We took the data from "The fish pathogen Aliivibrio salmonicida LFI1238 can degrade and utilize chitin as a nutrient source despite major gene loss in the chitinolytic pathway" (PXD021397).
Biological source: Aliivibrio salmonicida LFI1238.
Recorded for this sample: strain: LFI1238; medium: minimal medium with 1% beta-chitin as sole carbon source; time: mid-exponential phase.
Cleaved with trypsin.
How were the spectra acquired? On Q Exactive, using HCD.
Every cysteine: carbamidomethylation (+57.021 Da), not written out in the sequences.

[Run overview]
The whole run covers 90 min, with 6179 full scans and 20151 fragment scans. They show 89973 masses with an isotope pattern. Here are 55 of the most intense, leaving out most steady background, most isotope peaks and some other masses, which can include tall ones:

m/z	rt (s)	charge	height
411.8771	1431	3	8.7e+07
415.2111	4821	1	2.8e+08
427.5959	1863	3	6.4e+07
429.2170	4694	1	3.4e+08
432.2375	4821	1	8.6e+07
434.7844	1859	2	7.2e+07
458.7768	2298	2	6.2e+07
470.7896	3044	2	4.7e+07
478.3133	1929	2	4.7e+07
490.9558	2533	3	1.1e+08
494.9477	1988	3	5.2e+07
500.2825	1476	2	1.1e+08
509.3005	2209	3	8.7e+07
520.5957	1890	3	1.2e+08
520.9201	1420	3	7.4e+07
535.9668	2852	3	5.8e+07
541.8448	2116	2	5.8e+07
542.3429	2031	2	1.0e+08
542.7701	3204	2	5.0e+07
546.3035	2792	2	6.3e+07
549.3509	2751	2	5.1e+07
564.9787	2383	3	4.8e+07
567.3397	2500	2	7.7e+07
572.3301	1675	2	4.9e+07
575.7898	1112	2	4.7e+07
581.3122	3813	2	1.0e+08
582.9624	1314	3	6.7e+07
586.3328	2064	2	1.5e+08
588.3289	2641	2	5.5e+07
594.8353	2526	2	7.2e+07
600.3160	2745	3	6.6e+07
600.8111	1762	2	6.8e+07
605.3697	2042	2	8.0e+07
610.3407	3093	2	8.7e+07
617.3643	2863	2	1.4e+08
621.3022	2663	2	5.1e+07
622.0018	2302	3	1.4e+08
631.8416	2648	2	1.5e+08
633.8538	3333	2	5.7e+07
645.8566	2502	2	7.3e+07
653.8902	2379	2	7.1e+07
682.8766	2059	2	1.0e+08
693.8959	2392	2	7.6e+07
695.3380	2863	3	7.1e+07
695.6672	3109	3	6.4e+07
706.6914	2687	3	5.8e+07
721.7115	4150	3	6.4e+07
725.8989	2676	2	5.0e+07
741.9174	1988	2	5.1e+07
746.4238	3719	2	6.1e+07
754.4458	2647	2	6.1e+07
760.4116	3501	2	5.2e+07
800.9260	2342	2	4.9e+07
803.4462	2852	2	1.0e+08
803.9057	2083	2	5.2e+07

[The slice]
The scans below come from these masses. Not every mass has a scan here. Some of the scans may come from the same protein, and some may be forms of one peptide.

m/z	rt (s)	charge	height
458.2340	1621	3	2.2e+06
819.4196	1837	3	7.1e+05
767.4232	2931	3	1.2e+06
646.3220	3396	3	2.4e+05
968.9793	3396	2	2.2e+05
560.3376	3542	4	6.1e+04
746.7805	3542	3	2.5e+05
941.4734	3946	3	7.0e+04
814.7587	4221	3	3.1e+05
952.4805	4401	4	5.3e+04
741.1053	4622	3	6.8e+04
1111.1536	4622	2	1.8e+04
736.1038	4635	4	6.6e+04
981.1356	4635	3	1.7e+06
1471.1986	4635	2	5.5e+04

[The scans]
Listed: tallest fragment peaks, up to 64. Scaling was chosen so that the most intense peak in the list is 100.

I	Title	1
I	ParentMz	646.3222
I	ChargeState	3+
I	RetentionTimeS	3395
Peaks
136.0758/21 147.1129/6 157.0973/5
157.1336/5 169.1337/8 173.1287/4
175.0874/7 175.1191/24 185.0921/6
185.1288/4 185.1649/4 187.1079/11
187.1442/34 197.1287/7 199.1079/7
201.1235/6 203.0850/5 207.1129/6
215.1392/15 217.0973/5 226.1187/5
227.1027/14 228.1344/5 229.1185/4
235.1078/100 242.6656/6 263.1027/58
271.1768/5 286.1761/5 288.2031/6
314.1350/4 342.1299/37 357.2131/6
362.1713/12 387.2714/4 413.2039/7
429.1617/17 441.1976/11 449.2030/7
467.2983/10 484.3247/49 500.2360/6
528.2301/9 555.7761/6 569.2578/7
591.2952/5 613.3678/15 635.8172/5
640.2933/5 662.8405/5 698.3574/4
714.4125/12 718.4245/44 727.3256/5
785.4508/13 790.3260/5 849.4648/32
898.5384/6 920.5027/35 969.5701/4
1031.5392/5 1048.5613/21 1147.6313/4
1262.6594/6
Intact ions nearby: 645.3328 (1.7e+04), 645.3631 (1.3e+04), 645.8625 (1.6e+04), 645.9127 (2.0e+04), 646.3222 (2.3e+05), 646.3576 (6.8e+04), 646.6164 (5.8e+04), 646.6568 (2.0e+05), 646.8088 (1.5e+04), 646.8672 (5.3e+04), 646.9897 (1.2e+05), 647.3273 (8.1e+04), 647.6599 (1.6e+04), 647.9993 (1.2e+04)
Fragment matches:
| m/z | ion |
|---|---|
| 136.08 | Imm-Y |
| 157.10 | int SP-CO |
| 169.13 | int PV-CO |
| 175.12 | y1 |
| 185.09 | int SP |
| 187.11 | int VS |
| 197.13 | int PV |
| 199.11 | int PE-CO |
| 203.09 | int AM |
| 227.10 | int PE |
| 228.13 | int VQ |
| 235.11 | a2 |
| 242.67 | y4++ |
| 263.10 | b2 |
| 271.18 | y2-NH3 |
| 288.20 | y2 |
| 314.14 | int SPE |
| 342.13 | int PED |
| 362.17 | b3 |
| 387.27 | y3 |
| 413.20 | int VSPE |
| 429.16 | int SPED |
| 441.20 | int PEDV |
| 449.20 | b4 |
| 467.30 | y4-NH3 |
| 484.32 | y4 |
| 569.26 | int PEDVQ |
| 640.29 | int PEDVQA |
| 718.42 | y6 |
| 790.33 | b7 |
| 849.46 | y7 |
| 920.50 | y8 |
| 1031.54 | y9-NH3 |
| 1048.56 | y9 |
| 1147.63 | y10 |
| 1262.66 | y11 |
Peptide call: DFVSPEDVQAMAYPVLR - 0.99

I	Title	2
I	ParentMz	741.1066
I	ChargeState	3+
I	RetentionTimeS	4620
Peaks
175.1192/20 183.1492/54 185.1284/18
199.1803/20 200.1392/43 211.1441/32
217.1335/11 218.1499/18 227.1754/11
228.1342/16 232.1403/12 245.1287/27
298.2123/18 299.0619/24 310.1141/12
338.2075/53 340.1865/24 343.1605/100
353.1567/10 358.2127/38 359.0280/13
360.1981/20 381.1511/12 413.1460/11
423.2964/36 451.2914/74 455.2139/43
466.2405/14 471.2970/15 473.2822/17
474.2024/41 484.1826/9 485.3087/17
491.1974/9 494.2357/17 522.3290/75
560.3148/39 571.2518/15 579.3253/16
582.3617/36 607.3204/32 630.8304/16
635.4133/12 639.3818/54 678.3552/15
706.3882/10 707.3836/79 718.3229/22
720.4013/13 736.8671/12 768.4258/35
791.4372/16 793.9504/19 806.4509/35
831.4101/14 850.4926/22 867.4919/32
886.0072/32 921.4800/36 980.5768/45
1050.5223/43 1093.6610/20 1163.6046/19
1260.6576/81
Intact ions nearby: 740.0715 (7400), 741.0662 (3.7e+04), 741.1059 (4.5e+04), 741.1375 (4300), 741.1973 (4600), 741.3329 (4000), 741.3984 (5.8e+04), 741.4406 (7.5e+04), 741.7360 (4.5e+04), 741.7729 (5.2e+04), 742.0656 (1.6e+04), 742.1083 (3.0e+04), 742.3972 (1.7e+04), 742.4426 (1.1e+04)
Fragment matches:
| m/z | ion |
|---|---|
| 200.14 | y2-H2O |
| 218.15 | y2 |
| 298.21 | int LIA |
| 310.11 | int DGH |
| 338.21 | b3 |
| 381.15 | int ADGH |
| 423.30 | a4 |
| 451.29 | b4 |
| 485.31 | y5 |
| 522.33 | b5 |
| 582.36 | y6 |
| 635.41 | b6 |
| 639.38 | y7 |
| 768.43 | y8 |
| 793.95 | y16++ |
| 850.49 | y17++ |
| 867.49 | y9 |
| 886.01 | y18++ |
| 980.58 | y10 |
| 1093.66 | y11 |
Peptide call: [-17.0265]-QLLIALLADGHILVEGPPGLAK - 0.99

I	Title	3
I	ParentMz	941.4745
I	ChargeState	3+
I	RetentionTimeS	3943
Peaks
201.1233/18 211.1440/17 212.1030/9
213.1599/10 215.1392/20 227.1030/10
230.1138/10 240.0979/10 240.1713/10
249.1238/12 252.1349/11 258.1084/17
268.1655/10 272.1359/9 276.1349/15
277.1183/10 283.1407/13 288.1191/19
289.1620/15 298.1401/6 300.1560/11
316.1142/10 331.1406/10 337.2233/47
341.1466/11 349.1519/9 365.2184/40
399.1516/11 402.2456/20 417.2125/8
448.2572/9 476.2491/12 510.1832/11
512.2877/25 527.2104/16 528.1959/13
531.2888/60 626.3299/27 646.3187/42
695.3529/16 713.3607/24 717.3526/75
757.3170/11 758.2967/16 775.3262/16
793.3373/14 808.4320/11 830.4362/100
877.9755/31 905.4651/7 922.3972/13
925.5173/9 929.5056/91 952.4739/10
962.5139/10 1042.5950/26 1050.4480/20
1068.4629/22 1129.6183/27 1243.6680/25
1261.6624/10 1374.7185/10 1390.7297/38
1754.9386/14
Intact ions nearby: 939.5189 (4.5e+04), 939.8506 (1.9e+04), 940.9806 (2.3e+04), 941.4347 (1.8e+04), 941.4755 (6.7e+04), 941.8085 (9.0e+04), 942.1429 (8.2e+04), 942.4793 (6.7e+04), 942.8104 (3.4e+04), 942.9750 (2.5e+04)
Fragment matches:
| m/z | ion |
|---|---|
| 201.12 | int SL |
| 211.14 | int PI |
| 213.16 | int LV |
| 230.11 | a2 |
| 240.10 | b2-H2O |
| 249.12 | int FT |
| 252.13 | int PGP |
| 258.11 | b2 |
| 268.17 | int GPI |
| 272.14 | y2-NH3 |
| 276.13 | int FQ |
| 277.12 | int EF |
| 283.14 | int QPG |
| 288.12 | int ETG |
| 289.16 | y2 |
| 300.16 | int LAD |
| 316.11 | int ADE |
| 331.14 | int FNS-H2O |
| 341.15 | b3-H2O |
| 349.15 | int FNS |
| 365.22 | int PGPI |
| 399.15 | b4-NH3 |
| 402.25 | y3 |
| 512.29 | int PGPIF |
| 527.21 | b5-H2O |
| 528.20 | b5-NH3 |
| 531.29 | y4 |
| 626.33 | int PGPIFN |
| 646.32 | y5 |
| 717.35 | y6 |
| 775.33 | b7-H2O |
| 793.34 | b7 |
| 830.44 | y7 |
| 877.98 | y16++ |
| 922.40 | b8-H2O |
| 929.51 | y8 |
| 1042.60 | y9 |
| 1050.45 | b9-H2O |
| 1068.46 | b9 |
| 1129.62 | y10 |
| 1243.67 | y11 |
| 1390.73 | y12 |
| 1754.94 | y16 |
Peptide call: QETGEFTFQPGPIFNSLVLADEINR - 0.99

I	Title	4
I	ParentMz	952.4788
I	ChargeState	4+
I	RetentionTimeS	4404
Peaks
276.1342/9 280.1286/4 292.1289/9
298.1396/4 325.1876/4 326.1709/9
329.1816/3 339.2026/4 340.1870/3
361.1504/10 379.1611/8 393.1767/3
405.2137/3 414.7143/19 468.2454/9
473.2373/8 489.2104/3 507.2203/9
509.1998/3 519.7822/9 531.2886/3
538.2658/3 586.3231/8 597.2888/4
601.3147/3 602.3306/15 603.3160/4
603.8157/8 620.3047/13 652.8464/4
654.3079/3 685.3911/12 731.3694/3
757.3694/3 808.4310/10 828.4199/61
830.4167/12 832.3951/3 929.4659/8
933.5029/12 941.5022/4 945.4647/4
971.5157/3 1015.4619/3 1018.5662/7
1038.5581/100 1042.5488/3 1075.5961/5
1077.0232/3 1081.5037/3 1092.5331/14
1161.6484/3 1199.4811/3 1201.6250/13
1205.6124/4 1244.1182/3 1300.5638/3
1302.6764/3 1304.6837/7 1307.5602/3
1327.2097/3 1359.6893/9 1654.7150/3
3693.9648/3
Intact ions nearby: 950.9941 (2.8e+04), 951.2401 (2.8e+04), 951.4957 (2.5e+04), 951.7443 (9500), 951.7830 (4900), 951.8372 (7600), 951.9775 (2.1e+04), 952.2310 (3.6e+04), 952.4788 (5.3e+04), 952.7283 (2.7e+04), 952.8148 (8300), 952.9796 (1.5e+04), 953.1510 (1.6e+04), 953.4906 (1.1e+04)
Fragment matches:
| m/z | ion |
|---|---|
| 280.13 | int PEA-H2O |
| 292.13 | int YQ |
| 298.14 | int PEA |
| 325.19 | int NPI |
| 326.17 | int LPD |
| 339.20 | int QLP |
| 340.19 | int PIE |
| 361.15 | b3-H2O |
| 379.16 | b3 |
| 393.18 | int TYQ |
| 405.21 | int YQL |
| 414.71 | y7++ |
| 468.25 | int PIEQ |
| 473.24 | int PDLF |
| 489.21 | b4-H2O |
| 507.22 | b4 |
| 519.78 | y9++ |
| 531.29 | y4 |
| 586.32 | int PDLFL |
| 597.29 | int PIEQE |
| 601.31 | y10++ |
| 602.33 | y5 |
| 620.30 | b5 |
| 654.31 | int PIEQEG |
| 685.39 | int PDLFLV |
| 731.37 | y6 |
| 828.42 | y7 |
| 941.50 | y8 |
| 945.46 | b8 |
| 1038.56 | y9 |
| 1092.53 | b9 |
| 1201.63 | y10 |
| 1205.61 | b10 |
| 1302.68 | y11 |
| 1304.68 | b11 |
| 1359.69 | y12 |
Peptide call: NTYQLPDLFLVMATQNPIEQEGTYPLPEAQLDR with an M+2 precursor - 0.95

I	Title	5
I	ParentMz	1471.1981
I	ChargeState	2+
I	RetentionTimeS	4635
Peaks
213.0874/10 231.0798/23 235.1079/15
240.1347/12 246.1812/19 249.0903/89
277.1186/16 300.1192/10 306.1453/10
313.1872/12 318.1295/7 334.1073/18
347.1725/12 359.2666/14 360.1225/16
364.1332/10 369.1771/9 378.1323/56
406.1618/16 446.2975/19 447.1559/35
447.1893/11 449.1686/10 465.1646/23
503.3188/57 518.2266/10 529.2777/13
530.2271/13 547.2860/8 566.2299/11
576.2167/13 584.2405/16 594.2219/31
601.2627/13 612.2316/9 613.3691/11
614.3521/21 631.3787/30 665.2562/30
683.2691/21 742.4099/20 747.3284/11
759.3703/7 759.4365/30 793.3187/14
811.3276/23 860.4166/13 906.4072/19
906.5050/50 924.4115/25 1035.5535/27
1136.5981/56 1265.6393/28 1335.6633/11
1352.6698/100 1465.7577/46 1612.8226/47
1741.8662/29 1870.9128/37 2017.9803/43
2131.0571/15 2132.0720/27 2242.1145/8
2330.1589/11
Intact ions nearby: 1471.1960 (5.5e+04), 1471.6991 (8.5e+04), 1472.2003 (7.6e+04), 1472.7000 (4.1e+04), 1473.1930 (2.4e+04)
Fragment matches:
| m/z | ion |
|---|---|
| 231.08 | b2-H2O |
| 235.11 | int SF |
| 246.18 | y2 |
| 249.09 | b2 |
| 277.12 | int FE |
| 300.12 | int TES-H2O |
| 306.15 | int SFA |
| 313.19 | int AQL |
| 318.13 | int TES |
| 347.17 | int FAQ |
| 359.27 | y3 |
| 360.12 | b3-H2O |
| 378.13 | b3 |
| 406.16 | int FEE |
| 446.30 | y4 |
| 447.16 | b4-H2O |
| 465.16 | b4 |
| 503.32 | y5 |
| 584.24 | a5 |
| 594.22 | b5-H2O |
| 612.23 | b5 |
| 613.37 | y6-H2O |
| 614.35 | y6-NH3 |
| 631.38 | y6 |
| 665.26 | b6-H2O |
| 683.27 | b6 |
| 742.41 | y7-NH3 |
| 747.33 | b7-CH4SO |
| 759.44 | y7 |
| 793.32 | b7-H2O |
| 811.33 | b7 |
| 860.42 | b8-CH4SO |
| 906.41 | b8-H2O |
| 906.51 | y8 |
| 924.41 | b8 |
| 1035.55 | y9 |
| 1136.60 | y10 |
| 1265.64 | y11 |
| 1352.67 | y12 |
| 1465.76 | y13 |
| 1612.82 | y14 |
| 1741.87 | y15 |
| 1870.91 | y16 |
| 2017.98 | y17 |
| 2131.06 | y18 |
| 2132.07 | y18 isotope |
| 2330.16 | y20 |
Peptide call: M[+15.9949]TESFAQLFEEFLSETEFQQGSIVK - 0.99

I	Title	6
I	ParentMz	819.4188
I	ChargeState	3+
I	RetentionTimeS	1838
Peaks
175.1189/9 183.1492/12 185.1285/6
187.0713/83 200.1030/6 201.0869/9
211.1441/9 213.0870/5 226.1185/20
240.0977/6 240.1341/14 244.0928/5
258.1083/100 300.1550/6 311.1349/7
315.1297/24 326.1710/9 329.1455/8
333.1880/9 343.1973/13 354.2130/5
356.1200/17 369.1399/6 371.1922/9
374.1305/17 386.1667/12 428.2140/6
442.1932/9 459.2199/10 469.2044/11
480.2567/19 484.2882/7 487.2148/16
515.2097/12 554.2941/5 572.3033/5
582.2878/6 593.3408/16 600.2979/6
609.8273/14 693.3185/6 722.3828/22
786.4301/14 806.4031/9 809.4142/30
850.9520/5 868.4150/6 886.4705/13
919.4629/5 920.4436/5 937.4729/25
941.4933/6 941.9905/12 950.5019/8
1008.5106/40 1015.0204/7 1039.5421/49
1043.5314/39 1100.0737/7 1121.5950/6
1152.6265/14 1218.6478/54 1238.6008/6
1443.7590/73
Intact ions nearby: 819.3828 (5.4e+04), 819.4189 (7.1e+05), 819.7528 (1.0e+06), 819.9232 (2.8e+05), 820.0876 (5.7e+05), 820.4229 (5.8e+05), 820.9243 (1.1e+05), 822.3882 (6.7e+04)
Fragment matches:
| m/z | ion |
|---|---|
| 175.12 | y1 |
| 183.15 | int PL-CO |
| 185.13 | int AL |
| 187.07 | b2 |
| 200.10 | int QA |
| 201.09 | int EA |
| 211.14 | int PL |
| 226.12 | int PQ |
| 240.10 | b3-H2O |
| 258.11 | b3 |
| 300.16 | int LGE |
| 311.13 | int EQA-H2O |
| 315.13 | int GEQ |
| 329.15 | int EQA |
| 333.19 | y3 |
| 343.20 | a4 |
| 354.21 | int KPQ |
| 371.19 | b4 |
| 386.17 | int GEQA |
| 428.21 | b5 |
| 480.26 | y4 |
| 593.34 | y5 |
| 609.83 | y11++ |
| 722.38 | y6 |
| 786.43 | y14++ |
| 809.41 | y7 |
| 850.95 | y15++ |
| 886.47 | y16++ |
| 919.46 | y8-H2O |
| 920.44 | y8-NH3 |
| 937.47 | y8 |
| 941.49 | y17-H2O++ |
| 941.99 | y17-NH3++ |
| 950.50 | y17++ |
| 1008.51 | y9 |
| 1015.02 | y18++ |
| 1043.53 | y19++ |
| 1100.07 | y20++ |
| 1121.60 | y10 |
| 1218.65 | y11 |
| 1238.60 | b12 |
| 1443.76 | y13 |
Peptide call: GEALGEQAEKPQPLAQSEIFSAR - 0.99

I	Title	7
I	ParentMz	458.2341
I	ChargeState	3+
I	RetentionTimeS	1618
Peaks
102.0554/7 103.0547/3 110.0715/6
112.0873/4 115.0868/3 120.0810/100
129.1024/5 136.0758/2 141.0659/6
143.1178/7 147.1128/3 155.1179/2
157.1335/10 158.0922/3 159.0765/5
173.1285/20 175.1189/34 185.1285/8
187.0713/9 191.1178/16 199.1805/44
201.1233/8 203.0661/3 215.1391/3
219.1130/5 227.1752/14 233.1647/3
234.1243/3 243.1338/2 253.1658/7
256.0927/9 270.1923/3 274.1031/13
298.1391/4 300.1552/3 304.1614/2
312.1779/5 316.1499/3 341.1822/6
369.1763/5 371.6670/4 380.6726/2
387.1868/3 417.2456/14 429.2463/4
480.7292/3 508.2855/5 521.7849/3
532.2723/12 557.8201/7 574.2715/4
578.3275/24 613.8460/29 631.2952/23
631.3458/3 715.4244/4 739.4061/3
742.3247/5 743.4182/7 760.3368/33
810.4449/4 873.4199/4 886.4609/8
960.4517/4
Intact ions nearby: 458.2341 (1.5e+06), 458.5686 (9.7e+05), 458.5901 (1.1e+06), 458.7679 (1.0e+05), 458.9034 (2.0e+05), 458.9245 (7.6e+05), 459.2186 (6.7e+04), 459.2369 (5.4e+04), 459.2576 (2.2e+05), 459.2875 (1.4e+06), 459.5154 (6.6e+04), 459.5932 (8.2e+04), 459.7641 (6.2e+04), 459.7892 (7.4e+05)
Fragment matches:
| m/z | ion |
|---|---|
| 102.06 | Imm-E |
| 110.07 | Imm-H |
| 112.09 | Imm-R-NH3 |
| 120.08 | Imm-F |
| 157.13 | int LA-CO |
| 158.09 | y1-NH3 |
| 159.08 | int AD-CO |
| 173.13 | int SI-CO |
| 175.12 | y1 |
| 185.13 | int LA |
| 187.07 | int AD |
| 199.18 | a2 |
| 201.12 | int SI |
| 203.07 | int DS |
| 215.14 | int IE-CO |
| 227.18 | b2 |
| 243.13 | int IE |
| 256.09 | int ADS-H2O |
| 274.10 | int ADS |
| 300.16 | int LAD |
| 312.18 | y2 |
| 316.15 | y5++ |
| 371.67 | y6-H2O++ |
| 380.67 | y6++ |
| 387.19 | int LADS |
| 480.73 | y8++ |
| 574.27 | y4 |
| 631.30 | y5 |
| 742.32 | y6-H2O |
| 760.34 | y6 |
| 873.42 | y7 |
| 960.45 | y8 |
Peptide call: ILADSIEGDFHR - 0.99
Likely also present: FALRPSAVDLER, charge 3, m/z 458.59; its peaks: b2 219.11, y2 304.16, y3 417.25, y4 532.27, b7 743.42, y8 886.46

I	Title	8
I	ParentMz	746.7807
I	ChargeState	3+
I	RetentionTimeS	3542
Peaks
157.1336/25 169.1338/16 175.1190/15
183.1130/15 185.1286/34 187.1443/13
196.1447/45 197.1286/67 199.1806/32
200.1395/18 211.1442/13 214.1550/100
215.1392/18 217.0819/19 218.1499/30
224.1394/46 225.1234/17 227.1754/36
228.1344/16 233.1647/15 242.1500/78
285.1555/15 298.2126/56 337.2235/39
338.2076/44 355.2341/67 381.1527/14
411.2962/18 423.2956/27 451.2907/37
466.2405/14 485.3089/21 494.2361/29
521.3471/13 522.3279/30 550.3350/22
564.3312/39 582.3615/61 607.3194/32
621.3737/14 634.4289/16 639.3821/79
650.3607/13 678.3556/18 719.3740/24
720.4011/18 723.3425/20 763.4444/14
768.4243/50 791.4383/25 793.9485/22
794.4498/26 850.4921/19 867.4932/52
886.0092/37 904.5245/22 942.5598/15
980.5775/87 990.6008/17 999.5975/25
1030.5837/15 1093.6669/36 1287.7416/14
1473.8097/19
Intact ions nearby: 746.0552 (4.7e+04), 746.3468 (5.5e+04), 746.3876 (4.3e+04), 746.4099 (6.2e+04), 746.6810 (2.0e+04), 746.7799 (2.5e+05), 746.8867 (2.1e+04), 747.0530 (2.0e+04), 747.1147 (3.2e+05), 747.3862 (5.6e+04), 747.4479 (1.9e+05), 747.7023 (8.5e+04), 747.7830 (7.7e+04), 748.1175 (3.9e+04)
Compared with scan 2, this peptide measures about 17.02 Da heavier. Shared peaks include scan 2's y7, y8, y9, y10, y11, y16++, y17++ and y18++. Shifted by that mass: scan 2's b3 to 355.23.
Fragment matches:
| m/z | ion |
|---|---|
| 157.13 | int IA-CO |
| 185.13 | int IA |
| 199.18 | int LL-CO |
| 200.14 | y2-H2O |
| 214.16 | a2 |
| 218.15 | y2 |
| 224.14 | b2-H2O |
| 225.12 | b2-NH3 |
| 227.18 | int LL |
| 242.15 | b2 |
| 298.21 | int LIA |
| 337.22 | b3-H2O |
| 338.21 | b3-NH3 |
| 355.23 | b3 |
| 381.15 | int ADGH |
| 411.30 | int LLIA |
| 451.29 | b4-NH3 |
| 485.31 | y5 |
| 521.35 | b5-H2O |
| 522.33 | b5-NH3 |
| 564.33 | b11-H2O++ |
| 582.36 | y6 |
| 634.43 | b6-H2O |
| 639.38 | y7 |
| 768.42 | y8 |
| 793.95 | y16++ |
| 794.45 | y16++ isotope |
| 850.49 | y17++ |
| 867.49 | y9 |
| 886.01 | y18++ |
| 942.56 | y19++ |
| 980.58 | y10 |
| 990.60 | b10-H2O |
| 1093.67 | y11 |
| 1287.74 | y13 |
| 1473.81 | y15 |
Peptide call: QLLIALLADGHILVEGPPGLAK - 0.99

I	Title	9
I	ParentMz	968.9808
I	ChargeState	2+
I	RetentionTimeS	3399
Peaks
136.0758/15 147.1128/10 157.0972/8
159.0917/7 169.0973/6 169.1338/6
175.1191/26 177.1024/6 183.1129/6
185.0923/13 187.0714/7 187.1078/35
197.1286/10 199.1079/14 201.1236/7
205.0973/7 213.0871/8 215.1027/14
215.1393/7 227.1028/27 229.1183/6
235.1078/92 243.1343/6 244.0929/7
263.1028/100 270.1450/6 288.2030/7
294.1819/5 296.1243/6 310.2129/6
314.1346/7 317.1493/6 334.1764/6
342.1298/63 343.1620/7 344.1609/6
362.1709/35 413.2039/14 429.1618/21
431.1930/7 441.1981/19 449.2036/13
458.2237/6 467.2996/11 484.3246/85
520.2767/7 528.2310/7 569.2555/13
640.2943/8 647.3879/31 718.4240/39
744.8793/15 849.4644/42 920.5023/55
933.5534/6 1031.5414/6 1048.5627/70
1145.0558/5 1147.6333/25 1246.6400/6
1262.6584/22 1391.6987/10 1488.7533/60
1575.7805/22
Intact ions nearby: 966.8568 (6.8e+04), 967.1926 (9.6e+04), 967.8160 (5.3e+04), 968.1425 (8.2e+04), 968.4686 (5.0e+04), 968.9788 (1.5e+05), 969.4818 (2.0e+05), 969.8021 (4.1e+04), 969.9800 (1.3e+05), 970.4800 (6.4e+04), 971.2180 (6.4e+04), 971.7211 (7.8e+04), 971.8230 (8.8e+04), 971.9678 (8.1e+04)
Same neutral mass as scan 1, at another charge and at about the same time. Recurring here: scan 1's y2, y4, y6, y7, y8, y9, y10 and y11.
Fragment matches:
| m/z | ion |
|---|---|
| 136.08 | Imm-Y |
| 157.10 | int SP-CO |
| 169.10 | int VS-H2O |
| 169.13 | int PV-CO |
| 175.12 | y1 |
| 185.09 | int SP |
| 187.11 | int VS |
| 197.13 | int PV |
| 199.11 | int PE-CO |
| 215.10 | int DV |
| 227.10 | int PE |
| 235.11 | a2 |
| 263.10 | b2 |
| 288.20 | y2 |
| 296.12 | int SPE-H2O |
| 310.21 | int PVL |
| 314.13 | int SPE |
| 334.18 | a3 |
| 342.13 | int PED |
| 343.16 | int DVQ |
| 344.16 | b3-H2O |
| 362.17 | b3 |
| 413.20 | int VSPE |
| 429.16 | int SPED |
| 431.19 | b4-H2O |
| 441.20 | int PEDV |
| 449.20 | b4 |
| 467.30 | y4-NH3 |
| 484.32 | y4 |
| 569.26 | int PEDVQ |
| 640.29 | int PEDVQA |
| 647.39 | y5 |
| 718.42 | y6 |
| 744.88 | y13++ |
| 849.46 | y7 |
| 920.50 | y8 |
| 1031.54 | y9-NH3 |
| 1048.56 | y9 |
| 1147.63 | y10 |
| 1262.66 | y11 |
| 1391.70 | y12 |
| 1488.75 | y13 |
| 1575.78 | y14 |
Peptide call: DFVSPEDVQAMAYPVLR - 0.99

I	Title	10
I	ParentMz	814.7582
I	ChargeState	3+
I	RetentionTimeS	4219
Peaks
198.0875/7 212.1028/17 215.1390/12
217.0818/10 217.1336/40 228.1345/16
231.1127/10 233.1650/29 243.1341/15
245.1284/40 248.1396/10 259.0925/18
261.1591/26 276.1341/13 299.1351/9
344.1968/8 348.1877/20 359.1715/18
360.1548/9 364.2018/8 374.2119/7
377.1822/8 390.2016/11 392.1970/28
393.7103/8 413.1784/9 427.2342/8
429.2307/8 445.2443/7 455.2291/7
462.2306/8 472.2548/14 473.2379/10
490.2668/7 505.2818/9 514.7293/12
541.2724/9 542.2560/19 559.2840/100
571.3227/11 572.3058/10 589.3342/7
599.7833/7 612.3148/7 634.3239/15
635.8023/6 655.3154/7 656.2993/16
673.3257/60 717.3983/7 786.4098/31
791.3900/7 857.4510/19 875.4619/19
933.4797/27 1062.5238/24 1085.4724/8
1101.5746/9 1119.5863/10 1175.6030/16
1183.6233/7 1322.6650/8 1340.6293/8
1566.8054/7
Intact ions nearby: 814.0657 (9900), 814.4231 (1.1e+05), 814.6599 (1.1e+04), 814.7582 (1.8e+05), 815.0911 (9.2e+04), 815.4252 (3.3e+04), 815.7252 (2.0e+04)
Fragment matches: none made
Peptide call: not identified

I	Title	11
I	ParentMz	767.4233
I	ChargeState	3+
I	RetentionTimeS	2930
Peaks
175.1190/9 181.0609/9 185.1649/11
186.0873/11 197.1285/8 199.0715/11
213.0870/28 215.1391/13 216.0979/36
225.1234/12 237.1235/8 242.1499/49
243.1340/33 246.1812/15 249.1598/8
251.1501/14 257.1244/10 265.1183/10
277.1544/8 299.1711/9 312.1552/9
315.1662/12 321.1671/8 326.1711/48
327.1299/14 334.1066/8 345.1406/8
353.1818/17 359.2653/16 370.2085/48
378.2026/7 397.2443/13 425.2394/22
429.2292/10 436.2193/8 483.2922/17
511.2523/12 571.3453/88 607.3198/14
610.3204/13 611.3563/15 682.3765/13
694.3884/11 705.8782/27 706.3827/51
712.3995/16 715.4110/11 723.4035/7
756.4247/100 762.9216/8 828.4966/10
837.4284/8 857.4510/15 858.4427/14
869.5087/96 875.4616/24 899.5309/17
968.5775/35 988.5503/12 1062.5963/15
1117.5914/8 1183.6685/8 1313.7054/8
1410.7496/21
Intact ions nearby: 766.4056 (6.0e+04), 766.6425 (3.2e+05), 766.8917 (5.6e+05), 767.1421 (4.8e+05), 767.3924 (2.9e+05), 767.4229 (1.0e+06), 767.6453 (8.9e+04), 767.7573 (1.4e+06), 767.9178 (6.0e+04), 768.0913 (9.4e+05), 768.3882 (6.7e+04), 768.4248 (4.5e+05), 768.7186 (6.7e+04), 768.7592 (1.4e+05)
Fragment matches:
| m/z | ion |
|---|---|
| 186.09 | int GQ |
| 213.09 | int PD |
| 215.14 | int LE-CO |
| 216.10 | int SQ |
| 225.12 | b2-NH3 |
| 237.12 | int TY-CO |
| 242.15 | b2 |
| 243.13 | int LE |
| 246.18 | y2 |
| 249.16 | int YL-CO |
| 257.12 | int QQ |
| 265.12 | int TY |
| 277.15 | int YL |
| 299.17 | int IGQ |
| 315.17 | int SQV |
| 326.17 | int PDL |
| 327.13 | int ESQ-H2O |
| 345.14 | int ESQ |
| 353.18 | b3-NH3 |
| 359.27 | y3 |
| 370.21 | b3 |
| 378.20 | int TYL |
| 425.24 | int PDLV |
| 483.29 | b4 |
| 571.35 | y5 |
| 611.36 | b5 |
| 682.38 | y6-NH3 |
| 694.39 | b6-H2O |
| 712.40 | b6 |
| 756.42 | y7 |
| 857.45 | b7-H2O |
| 858.44 | b7-NH3 |
| 869.51 | y8 |
| 875.46 | b7 |
| 968.58 | y9 |
| 988.55 | b8 |
| 1117.59 | b9 |
| 1183.67 | y11 |
Peptide call: IQQLQTYLESQVIGQPDLVK - 0.99
Likely also present: IHGLADVMQGEM[+15.9949]IELPGGHYALALNLER, charge 4, m/z 766.64; its peaks: y1 175.12, b2 251.15, b6 607.32, y6 715.41, y7 828.50, b8 837.43, y8 899.53, y9 1062.60, y13 1410.75

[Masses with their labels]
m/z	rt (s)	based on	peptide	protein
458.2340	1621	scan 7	ILADSIEGDFHR	MoxR-like ATPase (B6ERE8)
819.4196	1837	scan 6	GEALGEQAEKPQPLAQSEIFSAR	MoxR-like ATPase (B6ERE8)
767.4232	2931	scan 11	IQQLQTYLESQVIGQPDLVK	MoxR-like ATPase (B6ERE8)
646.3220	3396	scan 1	DFVSPEDVQAMAYPVLR	MoxR-like ATPase (B6ERE8)
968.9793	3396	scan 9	DFVSPEDVQAMAYPVLR	MoxR-like ATPase (B6ERE8)
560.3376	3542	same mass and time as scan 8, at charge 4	QLLIALLADGHILVEGPPGLAK	MoxR-like ATPase (B6ERE8)
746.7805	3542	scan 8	QLLIALLADGHILVEGPPGLAK	MoxR-like ATPase (B6ERE8)
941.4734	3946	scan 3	QETGEFTFQPGPIFNSLVLADEINR	MoxR-like ATPase (B6ERE8)
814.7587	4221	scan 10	unknown	-
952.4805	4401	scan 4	NTYQLPDLFLVMATQNPIEQEGTYPLPEAQLDR with an M+2 precursor	MoxR-like ATPase (B6ERE8)
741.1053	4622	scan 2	[-17.0265]-QLLIALLADGHILVEGPPGLAK	MoxR-like ATPase (B6ERE8)
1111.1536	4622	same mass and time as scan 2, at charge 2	[-17.0265]-QLLIALLADGHILVEGPPGLAK	MoxR-like ATPase (B6ERE8)
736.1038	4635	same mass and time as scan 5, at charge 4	M[+15.9949]TESFAQLFEEFLSETEFQQGSIVK	rpsA
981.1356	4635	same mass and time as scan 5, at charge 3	M[+15.9949]TESFAQLFEEFLSETEFQQGSIVK	rpsA
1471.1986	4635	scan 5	M[+15.9949]TESFAQLFEEFLSETEFQQGSIVK	rpsA

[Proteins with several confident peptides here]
- Scans 1, 2, 3, 4, 6, 7, 8, 9 and 11: 7 peptides of MoxR-like ATPase (VSAL_II0527, B6ERE8). These scans cover residues 6-47, 53-64, 84-108, 131-163, 187-209 and 272-288 of its 318 residues.